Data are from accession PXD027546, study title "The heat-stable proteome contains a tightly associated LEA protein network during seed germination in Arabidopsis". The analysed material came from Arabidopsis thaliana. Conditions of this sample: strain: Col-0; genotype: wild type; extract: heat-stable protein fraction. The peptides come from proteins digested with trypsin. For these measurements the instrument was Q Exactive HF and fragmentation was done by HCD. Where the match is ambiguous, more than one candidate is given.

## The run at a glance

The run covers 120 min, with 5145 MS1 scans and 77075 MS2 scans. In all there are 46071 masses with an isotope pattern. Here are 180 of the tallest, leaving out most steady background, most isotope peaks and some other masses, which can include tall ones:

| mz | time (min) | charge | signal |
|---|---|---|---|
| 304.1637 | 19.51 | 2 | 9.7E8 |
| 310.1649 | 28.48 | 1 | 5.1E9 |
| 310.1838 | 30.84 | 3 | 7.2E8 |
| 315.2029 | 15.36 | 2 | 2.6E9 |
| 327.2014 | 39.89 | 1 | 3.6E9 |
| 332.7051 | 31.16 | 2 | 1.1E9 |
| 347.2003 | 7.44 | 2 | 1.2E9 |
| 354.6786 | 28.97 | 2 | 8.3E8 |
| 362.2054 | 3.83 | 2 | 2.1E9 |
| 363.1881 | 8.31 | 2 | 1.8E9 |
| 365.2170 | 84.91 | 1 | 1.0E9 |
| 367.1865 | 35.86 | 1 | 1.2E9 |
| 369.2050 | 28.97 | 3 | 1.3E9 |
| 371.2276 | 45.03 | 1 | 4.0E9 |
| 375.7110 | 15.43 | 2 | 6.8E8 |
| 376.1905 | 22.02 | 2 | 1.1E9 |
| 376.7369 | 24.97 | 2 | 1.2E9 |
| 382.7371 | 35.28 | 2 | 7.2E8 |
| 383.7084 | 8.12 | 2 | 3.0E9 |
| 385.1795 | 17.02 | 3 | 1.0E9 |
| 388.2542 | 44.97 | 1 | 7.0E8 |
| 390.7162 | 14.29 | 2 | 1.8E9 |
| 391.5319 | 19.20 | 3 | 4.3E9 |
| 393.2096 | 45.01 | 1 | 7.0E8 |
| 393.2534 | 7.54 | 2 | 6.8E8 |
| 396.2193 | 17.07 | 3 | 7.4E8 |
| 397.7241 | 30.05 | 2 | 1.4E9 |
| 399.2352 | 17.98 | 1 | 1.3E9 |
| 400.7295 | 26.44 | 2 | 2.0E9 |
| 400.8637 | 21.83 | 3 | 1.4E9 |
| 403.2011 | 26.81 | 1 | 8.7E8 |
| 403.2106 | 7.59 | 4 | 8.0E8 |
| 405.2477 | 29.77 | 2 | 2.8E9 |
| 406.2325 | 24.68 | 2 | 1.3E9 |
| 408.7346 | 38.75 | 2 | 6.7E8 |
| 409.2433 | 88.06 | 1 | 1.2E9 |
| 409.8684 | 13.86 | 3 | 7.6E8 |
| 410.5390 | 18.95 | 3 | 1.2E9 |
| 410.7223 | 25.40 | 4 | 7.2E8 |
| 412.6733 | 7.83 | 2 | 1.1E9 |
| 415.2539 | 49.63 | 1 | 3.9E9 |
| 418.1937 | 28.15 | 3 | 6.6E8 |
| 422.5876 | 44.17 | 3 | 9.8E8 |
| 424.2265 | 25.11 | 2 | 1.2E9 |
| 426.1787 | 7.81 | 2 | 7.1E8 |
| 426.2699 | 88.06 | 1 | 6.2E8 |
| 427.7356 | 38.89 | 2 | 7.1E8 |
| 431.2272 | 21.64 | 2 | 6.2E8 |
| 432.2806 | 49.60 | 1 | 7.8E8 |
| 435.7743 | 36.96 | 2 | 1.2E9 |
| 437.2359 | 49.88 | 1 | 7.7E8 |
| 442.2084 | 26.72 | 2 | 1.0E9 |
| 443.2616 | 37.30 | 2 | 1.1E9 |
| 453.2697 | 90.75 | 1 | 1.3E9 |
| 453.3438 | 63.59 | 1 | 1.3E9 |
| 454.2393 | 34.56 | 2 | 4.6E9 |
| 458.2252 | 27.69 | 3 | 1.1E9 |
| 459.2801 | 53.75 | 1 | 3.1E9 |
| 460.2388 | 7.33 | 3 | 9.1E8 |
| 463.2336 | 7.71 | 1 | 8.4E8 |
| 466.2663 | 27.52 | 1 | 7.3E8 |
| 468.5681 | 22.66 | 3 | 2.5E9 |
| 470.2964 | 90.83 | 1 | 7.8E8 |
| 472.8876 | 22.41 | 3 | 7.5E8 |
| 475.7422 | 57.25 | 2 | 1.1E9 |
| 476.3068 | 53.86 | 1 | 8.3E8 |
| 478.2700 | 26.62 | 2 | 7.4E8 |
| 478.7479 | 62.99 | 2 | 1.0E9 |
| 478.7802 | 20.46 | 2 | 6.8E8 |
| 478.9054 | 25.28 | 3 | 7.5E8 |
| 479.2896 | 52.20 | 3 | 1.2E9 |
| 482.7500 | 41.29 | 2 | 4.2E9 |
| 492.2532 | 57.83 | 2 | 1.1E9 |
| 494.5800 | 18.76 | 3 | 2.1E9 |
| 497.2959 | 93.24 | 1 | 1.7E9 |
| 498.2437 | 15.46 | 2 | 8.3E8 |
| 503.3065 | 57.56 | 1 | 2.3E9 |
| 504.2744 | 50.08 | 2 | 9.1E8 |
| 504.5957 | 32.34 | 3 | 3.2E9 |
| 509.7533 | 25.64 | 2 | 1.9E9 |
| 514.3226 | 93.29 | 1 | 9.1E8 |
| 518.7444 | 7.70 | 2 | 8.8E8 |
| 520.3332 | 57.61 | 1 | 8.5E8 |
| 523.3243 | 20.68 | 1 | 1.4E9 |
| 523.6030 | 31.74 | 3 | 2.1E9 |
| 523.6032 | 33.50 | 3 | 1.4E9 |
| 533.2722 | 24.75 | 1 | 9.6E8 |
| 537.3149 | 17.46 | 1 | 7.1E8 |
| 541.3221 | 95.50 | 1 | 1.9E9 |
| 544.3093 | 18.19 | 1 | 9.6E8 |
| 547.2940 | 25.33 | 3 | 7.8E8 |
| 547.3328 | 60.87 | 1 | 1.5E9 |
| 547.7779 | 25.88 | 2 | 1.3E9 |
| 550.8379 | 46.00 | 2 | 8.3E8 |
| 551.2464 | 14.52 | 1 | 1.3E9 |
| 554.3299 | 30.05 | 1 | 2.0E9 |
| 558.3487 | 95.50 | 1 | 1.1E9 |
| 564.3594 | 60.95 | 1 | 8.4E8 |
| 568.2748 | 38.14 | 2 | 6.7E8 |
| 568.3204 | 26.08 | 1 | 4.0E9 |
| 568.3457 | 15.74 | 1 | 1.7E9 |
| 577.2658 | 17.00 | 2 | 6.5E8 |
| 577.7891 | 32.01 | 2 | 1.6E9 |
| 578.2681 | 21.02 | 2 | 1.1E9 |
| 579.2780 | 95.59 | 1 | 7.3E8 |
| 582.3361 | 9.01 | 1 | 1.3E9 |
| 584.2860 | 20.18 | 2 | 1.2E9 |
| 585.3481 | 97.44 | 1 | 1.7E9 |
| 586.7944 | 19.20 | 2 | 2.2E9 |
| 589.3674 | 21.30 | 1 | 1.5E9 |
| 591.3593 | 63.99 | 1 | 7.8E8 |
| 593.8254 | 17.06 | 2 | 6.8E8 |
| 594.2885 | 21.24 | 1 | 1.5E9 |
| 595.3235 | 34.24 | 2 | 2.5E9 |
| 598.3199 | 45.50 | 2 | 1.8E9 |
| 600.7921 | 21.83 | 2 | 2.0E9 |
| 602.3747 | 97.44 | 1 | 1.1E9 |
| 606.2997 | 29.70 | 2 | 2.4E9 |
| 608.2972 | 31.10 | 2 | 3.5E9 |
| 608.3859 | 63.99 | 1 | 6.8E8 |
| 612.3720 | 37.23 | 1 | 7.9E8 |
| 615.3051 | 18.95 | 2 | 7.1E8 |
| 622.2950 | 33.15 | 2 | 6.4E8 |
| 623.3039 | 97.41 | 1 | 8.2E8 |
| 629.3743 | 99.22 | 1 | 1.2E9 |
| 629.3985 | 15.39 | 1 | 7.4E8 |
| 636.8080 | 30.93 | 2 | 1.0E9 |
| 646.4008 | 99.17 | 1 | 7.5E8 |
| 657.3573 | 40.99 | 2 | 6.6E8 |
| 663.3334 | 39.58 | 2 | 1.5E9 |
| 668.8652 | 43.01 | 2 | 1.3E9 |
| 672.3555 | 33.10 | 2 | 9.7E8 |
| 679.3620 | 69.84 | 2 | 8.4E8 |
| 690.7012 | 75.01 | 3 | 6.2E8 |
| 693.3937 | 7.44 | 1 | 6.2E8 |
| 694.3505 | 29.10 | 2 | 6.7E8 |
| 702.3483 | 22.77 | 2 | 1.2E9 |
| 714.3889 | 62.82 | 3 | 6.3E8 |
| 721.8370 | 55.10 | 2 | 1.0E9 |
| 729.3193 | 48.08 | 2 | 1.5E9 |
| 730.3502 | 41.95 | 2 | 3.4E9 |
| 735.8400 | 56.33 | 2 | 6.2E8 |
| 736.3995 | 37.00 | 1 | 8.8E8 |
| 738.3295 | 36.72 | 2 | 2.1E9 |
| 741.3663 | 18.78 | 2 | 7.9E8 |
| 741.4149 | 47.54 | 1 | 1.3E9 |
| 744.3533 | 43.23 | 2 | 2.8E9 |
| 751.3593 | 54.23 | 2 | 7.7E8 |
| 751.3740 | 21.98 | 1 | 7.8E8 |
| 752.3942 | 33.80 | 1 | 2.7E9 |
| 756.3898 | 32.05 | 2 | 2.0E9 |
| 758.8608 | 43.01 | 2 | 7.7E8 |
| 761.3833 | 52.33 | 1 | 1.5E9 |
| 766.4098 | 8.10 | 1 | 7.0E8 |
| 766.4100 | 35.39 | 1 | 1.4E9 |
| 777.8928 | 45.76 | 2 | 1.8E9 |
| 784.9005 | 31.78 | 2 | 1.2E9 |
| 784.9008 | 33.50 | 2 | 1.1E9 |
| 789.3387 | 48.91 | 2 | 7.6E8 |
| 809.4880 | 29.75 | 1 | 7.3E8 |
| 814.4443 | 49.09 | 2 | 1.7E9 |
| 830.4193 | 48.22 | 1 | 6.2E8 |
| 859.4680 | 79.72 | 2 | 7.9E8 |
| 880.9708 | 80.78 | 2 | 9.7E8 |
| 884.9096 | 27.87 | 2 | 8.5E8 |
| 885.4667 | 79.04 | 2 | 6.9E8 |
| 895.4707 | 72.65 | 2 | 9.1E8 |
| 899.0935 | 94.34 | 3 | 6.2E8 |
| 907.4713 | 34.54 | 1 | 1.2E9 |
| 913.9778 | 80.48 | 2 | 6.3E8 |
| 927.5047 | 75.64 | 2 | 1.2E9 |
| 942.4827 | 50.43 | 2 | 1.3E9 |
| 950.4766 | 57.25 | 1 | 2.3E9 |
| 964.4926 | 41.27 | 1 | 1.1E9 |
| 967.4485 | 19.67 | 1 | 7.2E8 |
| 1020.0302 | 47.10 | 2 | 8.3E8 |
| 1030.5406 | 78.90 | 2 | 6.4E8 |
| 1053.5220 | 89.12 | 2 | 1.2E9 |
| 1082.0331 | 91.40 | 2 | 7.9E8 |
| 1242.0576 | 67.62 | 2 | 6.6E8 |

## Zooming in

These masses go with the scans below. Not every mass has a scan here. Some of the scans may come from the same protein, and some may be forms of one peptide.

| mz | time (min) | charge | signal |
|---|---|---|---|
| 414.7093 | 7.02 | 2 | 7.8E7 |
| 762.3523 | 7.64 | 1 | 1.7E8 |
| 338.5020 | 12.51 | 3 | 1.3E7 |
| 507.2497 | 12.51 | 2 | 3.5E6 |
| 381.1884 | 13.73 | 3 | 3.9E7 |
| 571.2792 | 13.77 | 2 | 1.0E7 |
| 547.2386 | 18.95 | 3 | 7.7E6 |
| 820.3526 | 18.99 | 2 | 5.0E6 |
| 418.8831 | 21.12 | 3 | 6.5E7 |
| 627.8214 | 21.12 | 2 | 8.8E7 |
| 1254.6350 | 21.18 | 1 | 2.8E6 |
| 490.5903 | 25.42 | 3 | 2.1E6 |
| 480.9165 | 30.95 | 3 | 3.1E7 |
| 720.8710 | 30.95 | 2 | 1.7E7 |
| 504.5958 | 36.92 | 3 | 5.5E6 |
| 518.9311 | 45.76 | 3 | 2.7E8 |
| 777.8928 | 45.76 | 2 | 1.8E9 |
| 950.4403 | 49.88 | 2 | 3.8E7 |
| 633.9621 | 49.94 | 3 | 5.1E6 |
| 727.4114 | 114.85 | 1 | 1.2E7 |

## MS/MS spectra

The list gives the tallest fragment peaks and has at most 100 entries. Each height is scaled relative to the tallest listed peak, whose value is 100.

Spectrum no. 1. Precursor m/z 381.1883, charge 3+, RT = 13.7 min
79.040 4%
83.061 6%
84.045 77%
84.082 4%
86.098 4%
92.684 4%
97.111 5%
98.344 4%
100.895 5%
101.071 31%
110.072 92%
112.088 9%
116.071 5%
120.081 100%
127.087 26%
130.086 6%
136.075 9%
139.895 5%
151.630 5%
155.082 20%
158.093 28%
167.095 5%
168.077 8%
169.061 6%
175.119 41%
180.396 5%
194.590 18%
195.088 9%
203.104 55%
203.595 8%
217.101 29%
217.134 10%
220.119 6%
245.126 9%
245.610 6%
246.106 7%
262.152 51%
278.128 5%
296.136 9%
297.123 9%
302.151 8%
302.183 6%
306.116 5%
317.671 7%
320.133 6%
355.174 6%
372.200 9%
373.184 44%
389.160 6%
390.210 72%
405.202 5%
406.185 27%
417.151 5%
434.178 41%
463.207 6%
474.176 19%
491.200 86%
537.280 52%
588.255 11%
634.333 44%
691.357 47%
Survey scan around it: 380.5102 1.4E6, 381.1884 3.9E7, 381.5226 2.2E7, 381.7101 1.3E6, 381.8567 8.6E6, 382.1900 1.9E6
Fragment matches:
175.119  y(1) +R
262.152  y(2) +S
390.210  y(3) +Q
537.280  y(4) +F
634.333  y(5) +P
317.671  y(5)^2
691.357  y(6) +G
245.126  y(2)-17
372.200  y(3)-18
373.184  y(3)-17
168.077  b(2)-18
169.061  b(2)-17
296.136  b(3)-18
297.123  b(3)-17
434.178  b(4)-17
217.101  b(4)-18^2
491.200  b(5)-17
245.610  b(5)-18^2
246.106  b(5)-17^2
588.255  b(6)-17
101.071  a(1)
158.093  a(2)
127.087  GP-28 internal
155.082  GP internal
167.095  HG-28 internal
195.088  HG internal
302.151  GPF internal
84.045  imm. Q-17
110.072  imm. H
112.088  imm. R-17
120.081  imm. F
Suggested sequence: QGQHGPFQSR 0.99
Protein: 2S seed storage protein 2 (AT2S2, P15458) (or a close relative)

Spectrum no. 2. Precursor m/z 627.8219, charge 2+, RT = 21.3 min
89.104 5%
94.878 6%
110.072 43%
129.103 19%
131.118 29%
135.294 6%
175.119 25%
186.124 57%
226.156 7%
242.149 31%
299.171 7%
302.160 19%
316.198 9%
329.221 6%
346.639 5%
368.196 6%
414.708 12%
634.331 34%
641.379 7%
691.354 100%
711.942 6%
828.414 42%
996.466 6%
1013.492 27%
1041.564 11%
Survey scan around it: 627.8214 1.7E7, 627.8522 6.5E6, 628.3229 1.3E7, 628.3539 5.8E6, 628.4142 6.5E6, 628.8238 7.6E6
Relative to scan 1, this peptide measures about 113.09 Da heavier. Shared peaks include that scan's y(1), y(5) and y(6).
Fragment matches:
175.119  y(1) +R
634.331  y(5)
691.354  y(6) +G
828.414  y(7) +H
414.708  y(7)^2
1013.492  y(9) +GQ
242.149  b(2) +LQ
299.171  b(3) +G
996.466  y(9)-17
110.072  imm. H
Suggested sequence: LQGQHGPFQSR 0.99
Protein: 2S seed storage protein 2 (AT2S2, P15458) (or a close relative)

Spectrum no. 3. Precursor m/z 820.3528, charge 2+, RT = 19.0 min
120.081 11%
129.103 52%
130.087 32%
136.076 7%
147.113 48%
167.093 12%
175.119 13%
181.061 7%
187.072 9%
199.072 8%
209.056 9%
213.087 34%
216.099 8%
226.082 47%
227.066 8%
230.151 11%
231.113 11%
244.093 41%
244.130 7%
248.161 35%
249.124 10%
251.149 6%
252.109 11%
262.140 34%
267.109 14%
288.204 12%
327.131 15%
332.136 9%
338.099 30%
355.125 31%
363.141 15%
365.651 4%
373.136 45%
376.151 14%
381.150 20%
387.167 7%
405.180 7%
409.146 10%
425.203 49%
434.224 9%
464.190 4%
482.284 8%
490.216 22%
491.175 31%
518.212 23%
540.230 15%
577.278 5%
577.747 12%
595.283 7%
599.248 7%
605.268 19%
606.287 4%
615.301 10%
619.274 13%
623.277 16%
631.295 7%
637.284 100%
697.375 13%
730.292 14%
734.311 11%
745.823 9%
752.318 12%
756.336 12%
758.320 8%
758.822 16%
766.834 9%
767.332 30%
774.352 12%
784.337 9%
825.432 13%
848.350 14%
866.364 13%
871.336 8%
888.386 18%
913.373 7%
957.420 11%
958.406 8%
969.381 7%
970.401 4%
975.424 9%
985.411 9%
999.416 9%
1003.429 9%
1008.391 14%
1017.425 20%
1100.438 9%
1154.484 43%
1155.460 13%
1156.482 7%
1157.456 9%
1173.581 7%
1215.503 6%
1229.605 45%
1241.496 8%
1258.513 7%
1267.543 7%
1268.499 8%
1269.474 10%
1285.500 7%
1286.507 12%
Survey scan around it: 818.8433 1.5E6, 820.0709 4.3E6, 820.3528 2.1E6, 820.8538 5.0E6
Fragment matches:
147.113  y(1) +K
262.140  y(2) +D
425.203  y(3) +Y
540.230  y(4) +D
637.284  y(5) +P
888.386  y(7) +NH
1017.425  y(8) +E
1154.484  y(9) +H
577.747  y(9)^2
244.093  b(2) +EN
373.136  b(3) +E
623.277  b(5) +IH
752.318  b(6) +E
866.364  b(7) +N
1003.429  b(8) +H
1215.503  b(10) +PD
129.103  y(1)-18
130.087  y(1)-17
244.130  y(2)-18
619.274  y(5)-18
756.336  y(6)-18
999.416  y(8)-18
226.082  b(2)-18
227.066  b(2)-17
355.125  b(3)-18
605.268  b(5)-18
734.311  b(6)-18
848.350  b(7)-18
985.411  b(8)-18
599.248  b(10)-18^2
216.099  a(2)
595.283  a(5)
975.424  a(8)
213.087  PD internal
251.149  IH internal
252.109  NH internal
267.109  HE internal
363.141  HEN-18 internal
376.151  PDY internal
381.150  HEN internal
464.190  NHPD internal
491.175  PDYD internal
518.212  HENH internal
136.076  imm. Y
Suggested sequence: ENEIHENHPDYDK 0.99
Protein: AT5g66780/MUD21_2 (MUD21.2, Q9FL02)

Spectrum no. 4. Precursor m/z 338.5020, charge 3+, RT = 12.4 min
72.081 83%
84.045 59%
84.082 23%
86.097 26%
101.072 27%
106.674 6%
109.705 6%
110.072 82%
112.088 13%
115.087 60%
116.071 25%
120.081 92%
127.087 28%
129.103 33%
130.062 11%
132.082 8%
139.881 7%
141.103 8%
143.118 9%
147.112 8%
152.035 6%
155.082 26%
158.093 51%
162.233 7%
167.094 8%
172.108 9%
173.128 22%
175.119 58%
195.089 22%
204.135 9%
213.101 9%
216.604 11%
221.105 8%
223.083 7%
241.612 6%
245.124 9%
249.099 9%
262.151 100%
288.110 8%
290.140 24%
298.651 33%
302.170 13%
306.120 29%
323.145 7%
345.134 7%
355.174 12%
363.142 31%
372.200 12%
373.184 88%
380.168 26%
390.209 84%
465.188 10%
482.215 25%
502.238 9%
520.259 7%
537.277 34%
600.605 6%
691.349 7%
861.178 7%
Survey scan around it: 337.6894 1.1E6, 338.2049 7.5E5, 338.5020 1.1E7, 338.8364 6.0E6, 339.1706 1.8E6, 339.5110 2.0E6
Compared with scan 1, this peptide measures about 128.06 Da lighter. Shared peaks include that scan's y(1), y(2), y(3), y(4) and y(6).
Fragment matches:
175.119  y(1) +R
262.151  y(2) +S
390.209  y(3) +Q
537.277  y(4) +F
691.349  y(6) +GP
323.145  b(3) +GQH
380.168  b(4) +G
245.124  y(2)-17
372.200  y(3)-18
373.184  y(3)-17
306.120  b(3)-17
363.142  b(4)-17
158.093  a(2)
127.087  GP-28 internal
155.082  GP internal
167.094  HG-28 internal
195.089  HG internal
84.045  imm. Q-17
101.072  imm. Q
110.072  imm. H
112.088  imm. R-17
120.081  imm. F
Suggested sequence: GQHGPFQSR 0.98
Protein: 2S seed storage protein 2 (AT2S2, P15458) (or a close relative)

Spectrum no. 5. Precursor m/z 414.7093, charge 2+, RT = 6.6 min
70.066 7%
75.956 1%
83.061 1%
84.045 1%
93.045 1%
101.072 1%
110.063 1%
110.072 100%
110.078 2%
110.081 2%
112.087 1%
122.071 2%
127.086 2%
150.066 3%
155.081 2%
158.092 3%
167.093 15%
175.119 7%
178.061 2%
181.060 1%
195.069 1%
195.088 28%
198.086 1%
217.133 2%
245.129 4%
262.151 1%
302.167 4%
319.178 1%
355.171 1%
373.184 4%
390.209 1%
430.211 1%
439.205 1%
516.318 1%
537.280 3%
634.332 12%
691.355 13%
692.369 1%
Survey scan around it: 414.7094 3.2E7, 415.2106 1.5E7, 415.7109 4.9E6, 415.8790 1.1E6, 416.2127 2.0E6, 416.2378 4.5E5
Relative to scan 4, this peptide measures about 185.08 Da lighter. The peaks in common include that scan's y(1), y(2), y(3), y(4) and y(6). Moved by the same mass: scan 4's b(4) to 195.088 (b(2) here).
Fragment matches:
175.119  y(1) +R
262.151  y(2) +S
390.209  y(3) +Q
537.280  y(4) +F
634.332  y(5) +P
691.355  y(6) +G
195.088  b(2) +HG
439.205  b(4) +PF
158.092  y(1)-17
245.129  y(2)-17
373.184  y(3)-17
167.093  a(2)
127.086  GP-28 internal
155.081  GP internal
430.211  GPFQ internal
70.066  imm. P
84.045  imm. Q-17
101.072  imm. Q
110.072  imm. H
112.087  imm. R-17
Suggested sequence: HGPFQSR 0.99
Protein: 2S seed storage protein 2 (AT2S2, P15458) (or a close relative)

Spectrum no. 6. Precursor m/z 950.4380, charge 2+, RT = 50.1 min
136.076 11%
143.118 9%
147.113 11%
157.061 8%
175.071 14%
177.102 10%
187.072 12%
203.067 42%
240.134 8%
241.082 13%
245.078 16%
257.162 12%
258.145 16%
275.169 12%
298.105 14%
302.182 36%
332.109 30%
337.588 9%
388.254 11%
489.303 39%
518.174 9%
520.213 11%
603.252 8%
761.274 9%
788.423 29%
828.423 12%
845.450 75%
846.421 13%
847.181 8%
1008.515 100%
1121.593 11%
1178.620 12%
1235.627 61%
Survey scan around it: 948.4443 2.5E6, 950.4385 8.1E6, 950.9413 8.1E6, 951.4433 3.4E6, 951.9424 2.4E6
Fragment matches:
147.113  y(1) +K
275.169  y(2) +Q
388.254  y(3) +L
489.303  y(4) +T
788.423  y(7) +GNQ
845.450  y(8) +G
1008.515  y(9) +Y
1121.593  y(10) +I
1178.620  y(11) +G
1235.627  y(12) +G
203.067  b(2) +SD
332.109  b(3) +E
518.174  b(5) +EG
257.162  y(2)-18
258.145  y(2)-17
828.423  y(8)-17
761.274  b(8)-18
175.071  a(2)
187.072  EG internal
245.078  DE internal
136.076  imm. Y
Suggested sequence: SDEEGFGGIYGGNQTLQK 0.99
Protein: AT5g66780/MUD21_2 (MUD21.2, Q9FL02)

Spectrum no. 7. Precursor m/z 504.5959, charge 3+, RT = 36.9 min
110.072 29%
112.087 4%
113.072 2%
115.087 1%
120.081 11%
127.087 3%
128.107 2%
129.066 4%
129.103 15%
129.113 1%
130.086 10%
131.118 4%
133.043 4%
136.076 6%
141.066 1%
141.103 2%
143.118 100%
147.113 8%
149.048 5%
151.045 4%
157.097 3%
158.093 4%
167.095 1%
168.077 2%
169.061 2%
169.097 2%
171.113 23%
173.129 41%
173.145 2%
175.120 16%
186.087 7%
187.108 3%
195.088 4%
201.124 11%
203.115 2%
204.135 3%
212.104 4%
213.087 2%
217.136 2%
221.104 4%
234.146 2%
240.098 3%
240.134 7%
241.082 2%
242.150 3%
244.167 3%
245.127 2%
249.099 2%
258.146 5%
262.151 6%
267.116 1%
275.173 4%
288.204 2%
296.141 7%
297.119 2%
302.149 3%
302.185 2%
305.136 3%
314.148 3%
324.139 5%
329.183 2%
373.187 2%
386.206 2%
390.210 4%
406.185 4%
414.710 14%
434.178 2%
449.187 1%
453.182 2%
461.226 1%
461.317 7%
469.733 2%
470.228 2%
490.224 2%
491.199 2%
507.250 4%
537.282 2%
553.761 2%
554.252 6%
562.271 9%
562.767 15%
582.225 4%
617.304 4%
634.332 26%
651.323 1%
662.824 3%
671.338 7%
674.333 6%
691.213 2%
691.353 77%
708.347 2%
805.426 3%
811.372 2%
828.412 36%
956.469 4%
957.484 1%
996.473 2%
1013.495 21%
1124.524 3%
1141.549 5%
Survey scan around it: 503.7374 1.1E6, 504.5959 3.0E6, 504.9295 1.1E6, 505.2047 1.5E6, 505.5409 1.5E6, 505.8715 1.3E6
Against scan 2, the neutral mass is about 257.14 Da heavier. The peaks in common include scan 2's y(1), y(5), y(6), y(7), y(7)^2 and y(9).
Fragment matches:
175.120  y(1) +R
262.151  y(2) +S
390.210  y(3) +Q
537.282  y(4) +F
634.332  y(5) +P
691.353  y(6) +G
828.412  y(7) +H
414.710  y(7)^2
956.469  y(8) +Q
1013.495  y(9) +G
507.250  y(9)^2
1141.549  y(10) +Q
671.338  y(12)^2 +SL
171.113  b(2) +AV
258.146  b(3) +S
158.093  y(1)-17
245.127  y(2)-17
373.187  y(3)-17
617.304  y(5)-17
674.333  y(6)-17
469.733  y(8)-18^2
470.228  y(8)-17^2
996.473  y(9)-17
1124.524  y(10)-17
562.271  y(10)-18^2
562.767  y(10)-17^2
662.824  y(12)-17^2
240.134  b(3)-18
957.484  b(10)-18
143.118  a(2)
167.095  HG-28 internal
169.097  VS-18 internal
173.129  SL-28 internal
186.087  QG internal
187.108  VS internal
195.088  HG internal
201.124  SL internal
242.150  LQ internal
302.149  GPF internal
314.148  QGQ internal
329.183  SLQ internal
386.206  SLQG internal
110.072  imm. H
112.087  imm. R-17
120.081  imm. F
129.113  imm. R
Suggested sequence: AVSLQGQHGPFQSR 0.99
Protein: 2S seed storage protein 2 (AT2S2, P15458) (or a close relative)

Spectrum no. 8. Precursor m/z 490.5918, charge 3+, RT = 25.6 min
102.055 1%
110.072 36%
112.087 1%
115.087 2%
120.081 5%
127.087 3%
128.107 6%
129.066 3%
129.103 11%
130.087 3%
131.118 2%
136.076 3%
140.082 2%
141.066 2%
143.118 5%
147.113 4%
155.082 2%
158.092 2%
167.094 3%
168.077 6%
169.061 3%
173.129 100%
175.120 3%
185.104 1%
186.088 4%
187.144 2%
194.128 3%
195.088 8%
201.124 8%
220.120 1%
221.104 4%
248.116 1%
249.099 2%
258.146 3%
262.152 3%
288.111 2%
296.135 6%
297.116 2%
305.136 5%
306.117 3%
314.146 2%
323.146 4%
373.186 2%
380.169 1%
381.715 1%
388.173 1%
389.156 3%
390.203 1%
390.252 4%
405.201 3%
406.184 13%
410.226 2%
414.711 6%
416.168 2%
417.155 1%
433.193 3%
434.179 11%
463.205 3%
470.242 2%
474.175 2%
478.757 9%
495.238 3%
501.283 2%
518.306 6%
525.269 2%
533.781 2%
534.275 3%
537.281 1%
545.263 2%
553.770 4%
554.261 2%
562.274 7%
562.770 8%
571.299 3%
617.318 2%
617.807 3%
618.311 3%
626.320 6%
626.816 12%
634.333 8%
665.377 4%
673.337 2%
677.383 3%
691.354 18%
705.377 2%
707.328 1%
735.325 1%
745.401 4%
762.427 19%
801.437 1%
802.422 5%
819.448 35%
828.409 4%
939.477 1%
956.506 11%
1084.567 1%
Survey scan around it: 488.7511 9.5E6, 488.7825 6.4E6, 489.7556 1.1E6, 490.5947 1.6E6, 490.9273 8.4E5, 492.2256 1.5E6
Fragment matches:
147.113  y(1) +K
518.306  y(4) +QSR
665.377  y(5) +F
762.427  y(6) +P
381.715  y(6)^2
819.448  y(7) +G
410.226  y(7)^2
956.506  y(8) +H
478.757  y(8)^2
1084.567  y(9) +Q
571.299  y(10)^2 +G
201.124  b(2) +SL
129.103  y(1)-18
130.087  y(1)-17
501.283  y(4)-17
745.401  y(6)-17
801.437  y(7)-18
802.422  y(7)-17
939.477  y(8)-17
470.242  y(8)-17^2
533.781  y(9)-18^2
534.275  y(9)-17^2
626.320  y(11)-18^2
626.816  y(11)-17^2
173.129  a(2)
127.087  GP-28 internal
155.082  GP internal
158.092  QG-28 internal
167.094  HG-28 internal
186.088  QG internal
195.088  HG internal
314.146  QGQ internal
323.146  GQH internal
373.186  PFQ internal
380.169  GQHG internal
110.072  imm. H
112.087  imm. R-17
120.081  imm. F
Suggested sequence: SLQGQHGPFQSRK 0.99
Protein: 2S seed storage protein 2 (AT2S2, P15458) (or a close relative)

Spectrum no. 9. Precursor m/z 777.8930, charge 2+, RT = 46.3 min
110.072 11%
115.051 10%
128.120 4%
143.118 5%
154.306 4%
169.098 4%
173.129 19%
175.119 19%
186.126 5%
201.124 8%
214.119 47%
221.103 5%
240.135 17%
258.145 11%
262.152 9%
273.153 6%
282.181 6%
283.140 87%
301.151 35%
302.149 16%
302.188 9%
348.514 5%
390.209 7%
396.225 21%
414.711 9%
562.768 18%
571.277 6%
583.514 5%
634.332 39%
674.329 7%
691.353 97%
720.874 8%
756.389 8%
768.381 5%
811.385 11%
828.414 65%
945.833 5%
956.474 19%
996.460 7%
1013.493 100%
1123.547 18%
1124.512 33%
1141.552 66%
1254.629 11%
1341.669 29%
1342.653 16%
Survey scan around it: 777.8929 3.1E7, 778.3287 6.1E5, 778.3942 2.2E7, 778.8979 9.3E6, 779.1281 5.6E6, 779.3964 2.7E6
Compared with scan 7, this peptide measures about 43.01 Da heavier. The peaks in common include scan 7's y(3), y(5), y(6), y(7), y(7)^2, y(8), y(9) and y(10). Shifted by that mass: that scan's b(2) to 214.119, b(3) to 301.151.
Fragment matches:
175.119  y(1) +R
262.152  y(2) +S
390.209  y(3) +Q
634.332  y(5) +PF
691.353  y(6) +G
828.414  y(7) +H
414.711  y(7)^2
956.474  y(8) +Q
1013.493  y(9) +G
1141.552  y(10) +Q
571.277  y(10)^2
1254.629  y(11) +L
1341.669  y(12) +S
720.874  y(13)^2 +V
115.051  b(1) +(carb)-A
214.119  b(2) +V
301.151  b(3) +S
674.329  y(6)-17
811.385  y(7)-17
996.460  y(9)-17
1123.547  y(10)-18
1124.512  y(10)-17
562.768  y(10)-17^2
283.140  b(3)-18
396.225  b(4)-18
186.126  a(2)
273.153  a(3)
173.129  SL-28 internal
201.124  SL internal
302.149  GPF internal
110.072  imm. H
Suggested sequence: (carb)-AVSLQGQHGPFQSR 0.90
Protein: 2S seed storage protein 2 (AT2S2, P15458) (or a close relative)

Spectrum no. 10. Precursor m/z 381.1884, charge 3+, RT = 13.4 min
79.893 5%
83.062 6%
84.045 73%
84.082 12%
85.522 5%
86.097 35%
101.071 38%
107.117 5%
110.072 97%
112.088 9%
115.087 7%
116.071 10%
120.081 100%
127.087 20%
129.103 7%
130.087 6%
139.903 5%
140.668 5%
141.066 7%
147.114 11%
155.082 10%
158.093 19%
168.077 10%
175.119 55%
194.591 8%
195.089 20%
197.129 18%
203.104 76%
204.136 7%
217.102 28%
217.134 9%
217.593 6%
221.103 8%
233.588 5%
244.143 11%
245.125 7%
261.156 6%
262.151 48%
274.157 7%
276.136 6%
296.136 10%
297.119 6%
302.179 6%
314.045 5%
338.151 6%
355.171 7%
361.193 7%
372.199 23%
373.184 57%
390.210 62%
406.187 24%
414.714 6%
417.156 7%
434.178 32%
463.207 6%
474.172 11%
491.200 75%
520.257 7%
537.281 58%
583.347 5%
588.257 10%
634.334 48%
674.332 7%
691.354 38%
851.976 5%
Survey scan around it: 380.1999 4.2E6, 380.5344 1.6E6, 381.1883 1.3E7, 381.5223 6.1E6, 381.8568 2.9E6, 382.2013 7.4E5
Same precursor as scan 1 and at about the same time. Recurring here: scan 1's y(1), y(2), y(3), y(4), y(5) and y(6).
Fragment matches:
175.119  y(1) +R
262.151  y(2) +S
390.210  y(3) +Q
537.281  y(4) +F
634.334  y(5) +P
691.354  y(6) +G
414.714  y(7)^2 +H
244.143  y(2)-18
245.125  y(2)-17
372.199  y(3)-18
373.184  y(3)-17
520.257  y(4)-17
674.332  y(6)-17
168.077  b(2)-18
296.136  b(3)-18
297.119  b(3)-17
434.178  b(4)-17
217.102  b(4)-18^2
217.593  b(4)-17^2
491.200  b(5)-17
588.257  b(6)-17
101.071  a(1)
158.093  a(2)
127.087  GP-28 internal
155.082  GP internal
195.089  HG internal
276.136  FQ internal
84.045  imm. Q-17
110.072  imm. H
112.088  imm. R-17
120.081  imm. F
Suggested sequence: QGQHGPFQSR 0.99
Protein: 2S seed storage protein 2 (AT2S2, P15458) (or a close relative)

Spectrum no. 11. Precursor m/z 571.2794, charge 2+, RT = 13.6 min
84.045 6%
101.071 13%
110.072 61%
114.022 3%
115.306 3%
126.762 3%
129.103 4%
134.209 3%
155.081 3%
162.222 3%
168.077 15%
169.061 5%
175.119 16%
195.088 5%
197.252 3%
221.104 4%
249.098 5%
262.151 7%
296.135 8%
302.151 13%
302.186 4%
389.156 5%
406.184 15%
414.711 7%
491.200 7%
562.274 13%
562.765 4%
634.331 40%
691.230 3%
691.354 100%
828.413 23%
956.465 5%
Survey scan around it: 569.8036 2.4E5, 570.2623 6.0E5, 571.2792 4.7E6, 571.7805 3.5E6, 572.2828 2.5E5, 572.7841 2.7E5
The same neutral mass as scan 10, at another charge and at about the same time. Recurring here: that scan's y(1), y(2), y(5), y(6) and y(7)^2.
Fragment matches:
175.119  y(1) +R
262.151  y(2) +S
634.331  y(5) +PFQ
691.354  y(6) +G
828.413  y(7) +H
414.711  y(7)^2
956.465  y(8) +Q
168.077  b(2)-18
169.061  b(2)-17
296.135  b(3)-18
491.200  b(5)-17
101.071  a(1)
562.274  prec-18^2
562.765  prec-17^2
155.081  GP internal
195.088  HG internal
302.151  GPF internal
84.045  imm. Q-17
110.072  imm. H
Suggested sequence: QGQHGPFQSR 0.99
Protein: 2S seed storage protein 2 (AT2S2, P15458) (or a close relative)

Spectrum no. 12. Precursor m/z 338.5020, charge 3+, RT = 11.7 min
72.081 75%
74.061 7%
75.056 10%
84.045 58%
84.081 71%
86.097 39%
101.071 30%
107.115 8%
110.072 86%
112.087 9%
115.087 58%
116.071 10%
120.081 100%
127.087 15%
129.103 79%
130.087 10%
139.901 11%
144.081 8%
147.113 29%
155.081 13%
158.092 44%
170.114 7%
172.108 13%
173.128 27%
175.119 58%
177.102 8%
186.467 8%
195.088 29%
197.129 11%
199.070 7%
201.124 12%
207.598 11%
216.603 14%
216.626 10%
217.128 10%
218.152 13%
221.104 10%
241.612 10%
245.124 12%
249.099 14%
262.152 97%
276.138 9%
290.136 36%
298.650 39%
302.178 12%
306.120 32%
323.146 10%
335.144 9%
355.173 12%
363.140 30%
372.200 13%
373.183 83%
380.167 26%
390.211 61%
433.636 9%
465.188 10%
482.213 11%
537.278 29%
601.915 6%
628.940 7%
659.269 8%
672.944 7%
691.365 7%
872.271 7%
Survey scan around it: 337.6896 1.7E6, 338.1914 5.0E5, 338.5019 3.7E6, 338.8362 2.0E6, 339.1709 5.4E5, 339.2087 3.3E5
The same precursor as scan 4. Recurring here: scan 4's b(3), b(4), y(1), y(2), y(3) and y(4).
Fragment matches:
175.119  y(1) +R
262.152  y(2) +S
390.211  y(3) +Q
537.278  y(4) +F
323.146  b(3) +GQH
380.167  b(4) +G
245.124  y(2)-17
372.200  y(3)-18
373.183  y(3)-17
306.120  b(3)-17
363.140  b(4)-17
158.092  a(2)
127.087  GP-28 internal
155.081  GP internal
195.088  HG internal
84.045  imm. Q-17
101.071  imm. Q
110.072  imm. H
112.087  imm. R-17
120.081  imm. F
Suggested sequence: GQHGPFQSR 0.98
Protein: 2S seed storage protein 2 (AT2S2, P15458) (or a close relative)

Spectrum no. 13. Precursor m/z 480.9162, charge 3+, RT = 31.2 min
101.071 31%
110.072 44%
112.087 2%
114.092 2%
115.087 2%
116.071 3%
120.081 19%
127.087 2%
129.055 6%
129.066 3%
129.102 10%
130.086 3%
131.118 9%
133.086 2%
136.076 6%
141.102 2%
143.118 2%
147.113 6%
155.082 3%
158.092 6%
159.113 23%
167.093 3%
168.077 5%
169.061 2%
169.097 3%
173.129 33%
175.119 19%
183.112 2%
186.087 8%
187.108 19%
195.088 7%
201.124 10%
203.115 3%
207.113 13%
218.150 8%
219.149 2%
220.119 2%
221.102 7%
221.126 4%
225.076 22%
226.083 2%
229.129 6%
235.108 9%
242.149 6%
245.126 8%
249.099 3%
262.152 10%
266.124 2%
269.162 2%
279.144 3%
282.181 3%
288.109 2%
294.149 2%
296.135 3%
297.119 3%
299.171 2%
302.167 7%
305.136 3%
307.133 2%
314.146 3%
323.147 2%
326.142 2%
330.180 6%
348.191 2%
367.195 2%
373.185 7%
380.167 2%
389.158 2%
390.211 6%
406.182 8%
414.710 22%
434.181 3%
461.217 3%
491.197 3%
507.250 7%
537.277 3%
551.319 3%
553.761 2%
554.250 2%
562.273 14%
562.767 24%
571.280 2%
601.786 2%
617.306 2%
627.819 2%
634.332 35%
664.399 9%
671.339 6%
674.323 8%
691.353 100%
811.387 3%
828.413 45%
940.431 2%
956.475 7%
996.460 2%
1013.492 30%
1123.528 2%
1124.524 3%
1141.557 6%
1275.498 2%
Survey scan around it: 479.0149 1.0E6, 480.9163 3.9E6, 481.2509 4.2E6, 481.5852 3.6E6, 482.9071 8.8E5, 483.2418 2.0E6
Against scan 7, the neutral mass is about 71.04 Da lighter. Shared peaks include that scan's y(6), y(7), y(7)^2, y(8), y(9), y(9)^2, y(10) and y(12)^2. Moved by the same mass: scan 7's b(3) to 187.108 (b(2) here).
Fragment matches:
175.119  y(1) +R
262.152  y(2) +S
390.211  y(3) +Q
537.277  y(4) +F
634.332  y(5) +P
691.353  y(6) +G
828.413  y(7) +H
414.710  y(7)^2
956.475  y(8) +Q
1013.492  y(9) +G
507.250  y(9)^2
1141.557  y(10) +Q
571.280  y(10)^2
627.819  y(11)^2 +L
671.339  y(12)^2 +S
187.108  b(2) +VS
158.092  y(1)-17
245.126  y(2)-17
373.185  y(3)-17
617.306  y(5)-17
674.323  y(6)-17
811.387  y(7)-17
996.460  y(9)-17
1124.524  y(10)-17
562.273  y(10)-18^2
562.767  y(10)-17^2
169.097  b(2)-18
282.181  b(3)-18
159.113  a(2)
127.087  GP-28 internal
155.082  GP internal
167.093  HG-28 internal
173.129  SL-28 internal
183.112  SL-18 internal
186.087  QG internal
195.088  HG internal
201.124  SL internal
242.149  LQ internal
266.124  QH internal
299.171  LQG internal
314.146  QGQ internal
323.147  GQH internal
380.167  GQHG internal
101.071  imm. Q
110.072  imm. H
112.087  imm. R-17
120.081  imm. F
Suggested sequence: VSLQGQHGPFQSR 0.99
Protein: 2S seed storage protein 2 (AT2S2, P15458) (or a close relative)

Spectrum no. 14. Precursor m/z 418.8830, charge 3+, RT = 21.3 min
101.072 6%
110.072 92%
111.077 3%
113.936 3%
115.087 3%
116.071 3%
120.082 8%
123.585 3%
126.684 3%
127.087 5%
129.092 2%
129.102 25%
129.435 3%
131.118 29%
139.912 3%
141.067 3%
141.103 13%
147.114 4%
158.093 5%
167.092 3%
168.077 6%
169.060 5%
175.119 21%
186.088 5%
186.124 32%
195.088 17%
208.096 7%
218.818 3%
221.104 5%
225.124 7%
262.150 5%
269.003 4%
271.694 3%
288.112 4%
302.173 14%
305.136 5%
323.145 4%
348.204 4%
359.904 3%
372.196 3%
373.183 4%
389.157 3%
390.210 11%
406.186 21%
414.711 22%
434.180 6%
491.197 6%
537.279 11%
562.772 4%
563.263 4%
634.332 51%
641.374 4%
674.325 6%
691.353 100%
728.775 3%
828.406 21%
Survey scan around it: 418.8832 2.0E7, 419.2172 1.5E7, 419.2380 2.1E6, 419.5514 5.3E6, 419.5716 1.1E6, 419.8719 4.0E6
Same neutral mass as scan 2, in a different charge state and at about the same time. The peaks in common include scan 2's y(1), y(5), y(6), y(7) and y(7)^2.
Fragment matches:
175.119  y(1) +R
262.150  y(2) +S
390.210  y(3) +Q
537.279  y(4) +F
634.332  y(5) +P
691.353  y(6) +G
828.406  y(7) +H
414.711  y(7)^2
158.093  y(1)-17
372.196  y(3)-18
373.183  y(3)-17
674.325  y(6)-17
562.772  y(10)-17^2
225.124  b(2)-17
167.092  HG-28 internal
186.088  QG internal
195.088  HG internal
323.145  GQH internal
101.072  imm. Q
110.072  imm. H
120.082  imm. F
111.077  imm. H M+1
Suggested sequence: LQGQHGPFQSR 0.99
Protein: 2S seed storage protein 2 (AT2S2, P15458) (or a close relative)

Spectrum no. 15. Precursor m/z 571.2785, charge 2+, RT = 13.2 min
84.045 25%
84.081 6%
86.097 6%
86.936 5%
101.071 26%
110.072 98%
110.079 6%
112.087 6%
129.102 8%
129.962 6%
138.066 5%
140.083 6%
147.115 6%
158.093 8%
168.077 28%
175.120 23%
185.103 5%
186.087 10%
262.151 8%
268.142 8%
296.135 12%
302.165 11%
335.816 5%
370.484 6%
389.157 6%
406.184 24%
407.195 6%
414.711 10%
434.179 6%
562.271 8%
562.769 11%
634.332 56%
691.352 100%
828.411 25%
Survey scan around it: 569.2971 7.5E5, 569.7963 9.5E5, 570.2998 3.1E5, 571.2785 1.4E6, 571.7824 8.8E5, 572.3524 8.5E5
The same neutral mass as scan 1, at another charge. Recurring here: that scan's y(1), y(2), y(5) and y(6).
Fragment matches:
175.120  y(1) +R
262.151  y(2) +S
634.332  y(5) +PFQ
691.352  y(6) +G
828.411  y(7) +H
414.711  y(7)^2
186.087  b(2) +QG
168.077  b(2)-18
296.135  b(3)-18
434.179  b(4)-17
101.071  a(1)
158.093  a(2)
562.271  prec-18^2
562.769  prec-17^2
84.045  imm. Q-17
110.072  imm. H
112.087  imm. R-17
Suggested sequence: QGQHGPFQSR 0.99
Protein: 2S seed storage protein 2 (AT2S2, P15458) (or a close relative)

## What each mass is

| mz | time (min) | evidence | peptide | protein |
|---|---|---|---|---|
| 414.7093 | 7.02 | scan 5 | HGPFQSR | AT2S2 (or a close relative) |
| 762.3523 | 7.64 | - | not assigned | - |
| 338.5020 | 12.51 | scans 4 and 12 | GQHGPFQSR | AT2S2 (or a close relative) |
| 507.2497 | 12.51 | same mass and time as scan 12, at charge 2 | GQHGPFQSR | AT2S2 (or a close relative) |
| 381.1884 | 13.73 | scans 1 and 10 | QGQHGPFQSR | AT2S2 (or a close relative) |
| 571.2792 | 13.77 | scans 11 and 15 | QGQHGPFQSR | AT2S2 (or a close relative) |
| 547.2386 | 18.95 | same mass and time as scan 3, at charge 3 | ENEIHENHPDYDK | MUD21.2 |
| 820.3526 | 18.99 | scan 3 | ENEIHENHPDYDK | MUD21.2 |
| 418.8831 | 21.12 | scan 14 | LQGQHGPFQSR | AT2S2 (or a close relative) |
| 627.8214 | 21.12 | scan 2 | LQGQHGPFQSR | AT2S2 (or a close relative) |
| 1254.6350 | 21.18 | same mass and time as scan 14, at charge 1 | LQGQHGPFQSR | AT2S2 (or a close relative) |
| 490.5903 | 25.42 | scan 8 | SLQGQHGPFQSRK | AT2S2 (or a close relative) |
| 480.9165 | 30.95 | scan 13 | VSLQGQHGPFQSR | AT2S2 (or a close relative) |
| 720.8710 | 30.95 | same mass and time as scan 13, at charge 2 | VSLQGQHGPFQSR | AT2S2 (or a close relative) |
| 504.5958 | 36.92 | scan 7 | AVSLQGQHGPFQSR | AT2S2 (or a close relative) |
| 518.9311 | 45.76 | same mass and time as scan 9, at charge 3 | (carb)-AVSLQGQHGPFQSR | AT2S2 (or a close relative) |
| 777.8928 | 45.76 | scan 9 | (carb)-AVSLQGQHGPFQSR | AT2S2 (or a close relative) |
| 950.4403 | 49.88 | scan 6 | SDEEGFGGIYGGNQTLQK | MUD21.2 |
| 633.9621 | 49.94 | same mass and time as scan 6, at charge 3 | SDEEGFGGIYGGNQTLQK | MUD21.2 |
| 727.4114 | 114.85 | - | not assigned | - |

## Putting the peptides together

- Scans 1, 2, 4, 5, 7, 8, 9, 10, 11, 12, 13, 14 and 15: 7 peptides of 2S seed storage protein 2 (AT2S2, P15458). These scans cover residues 124-138 of its 170 residues. Each could also come from a close relative.
- Scans 3 and 6: 2 peptides of AT5g66780/MUD21_2 (MUD21.2, Q9FL02). These scans cover residues 71-101 of its 121 residues.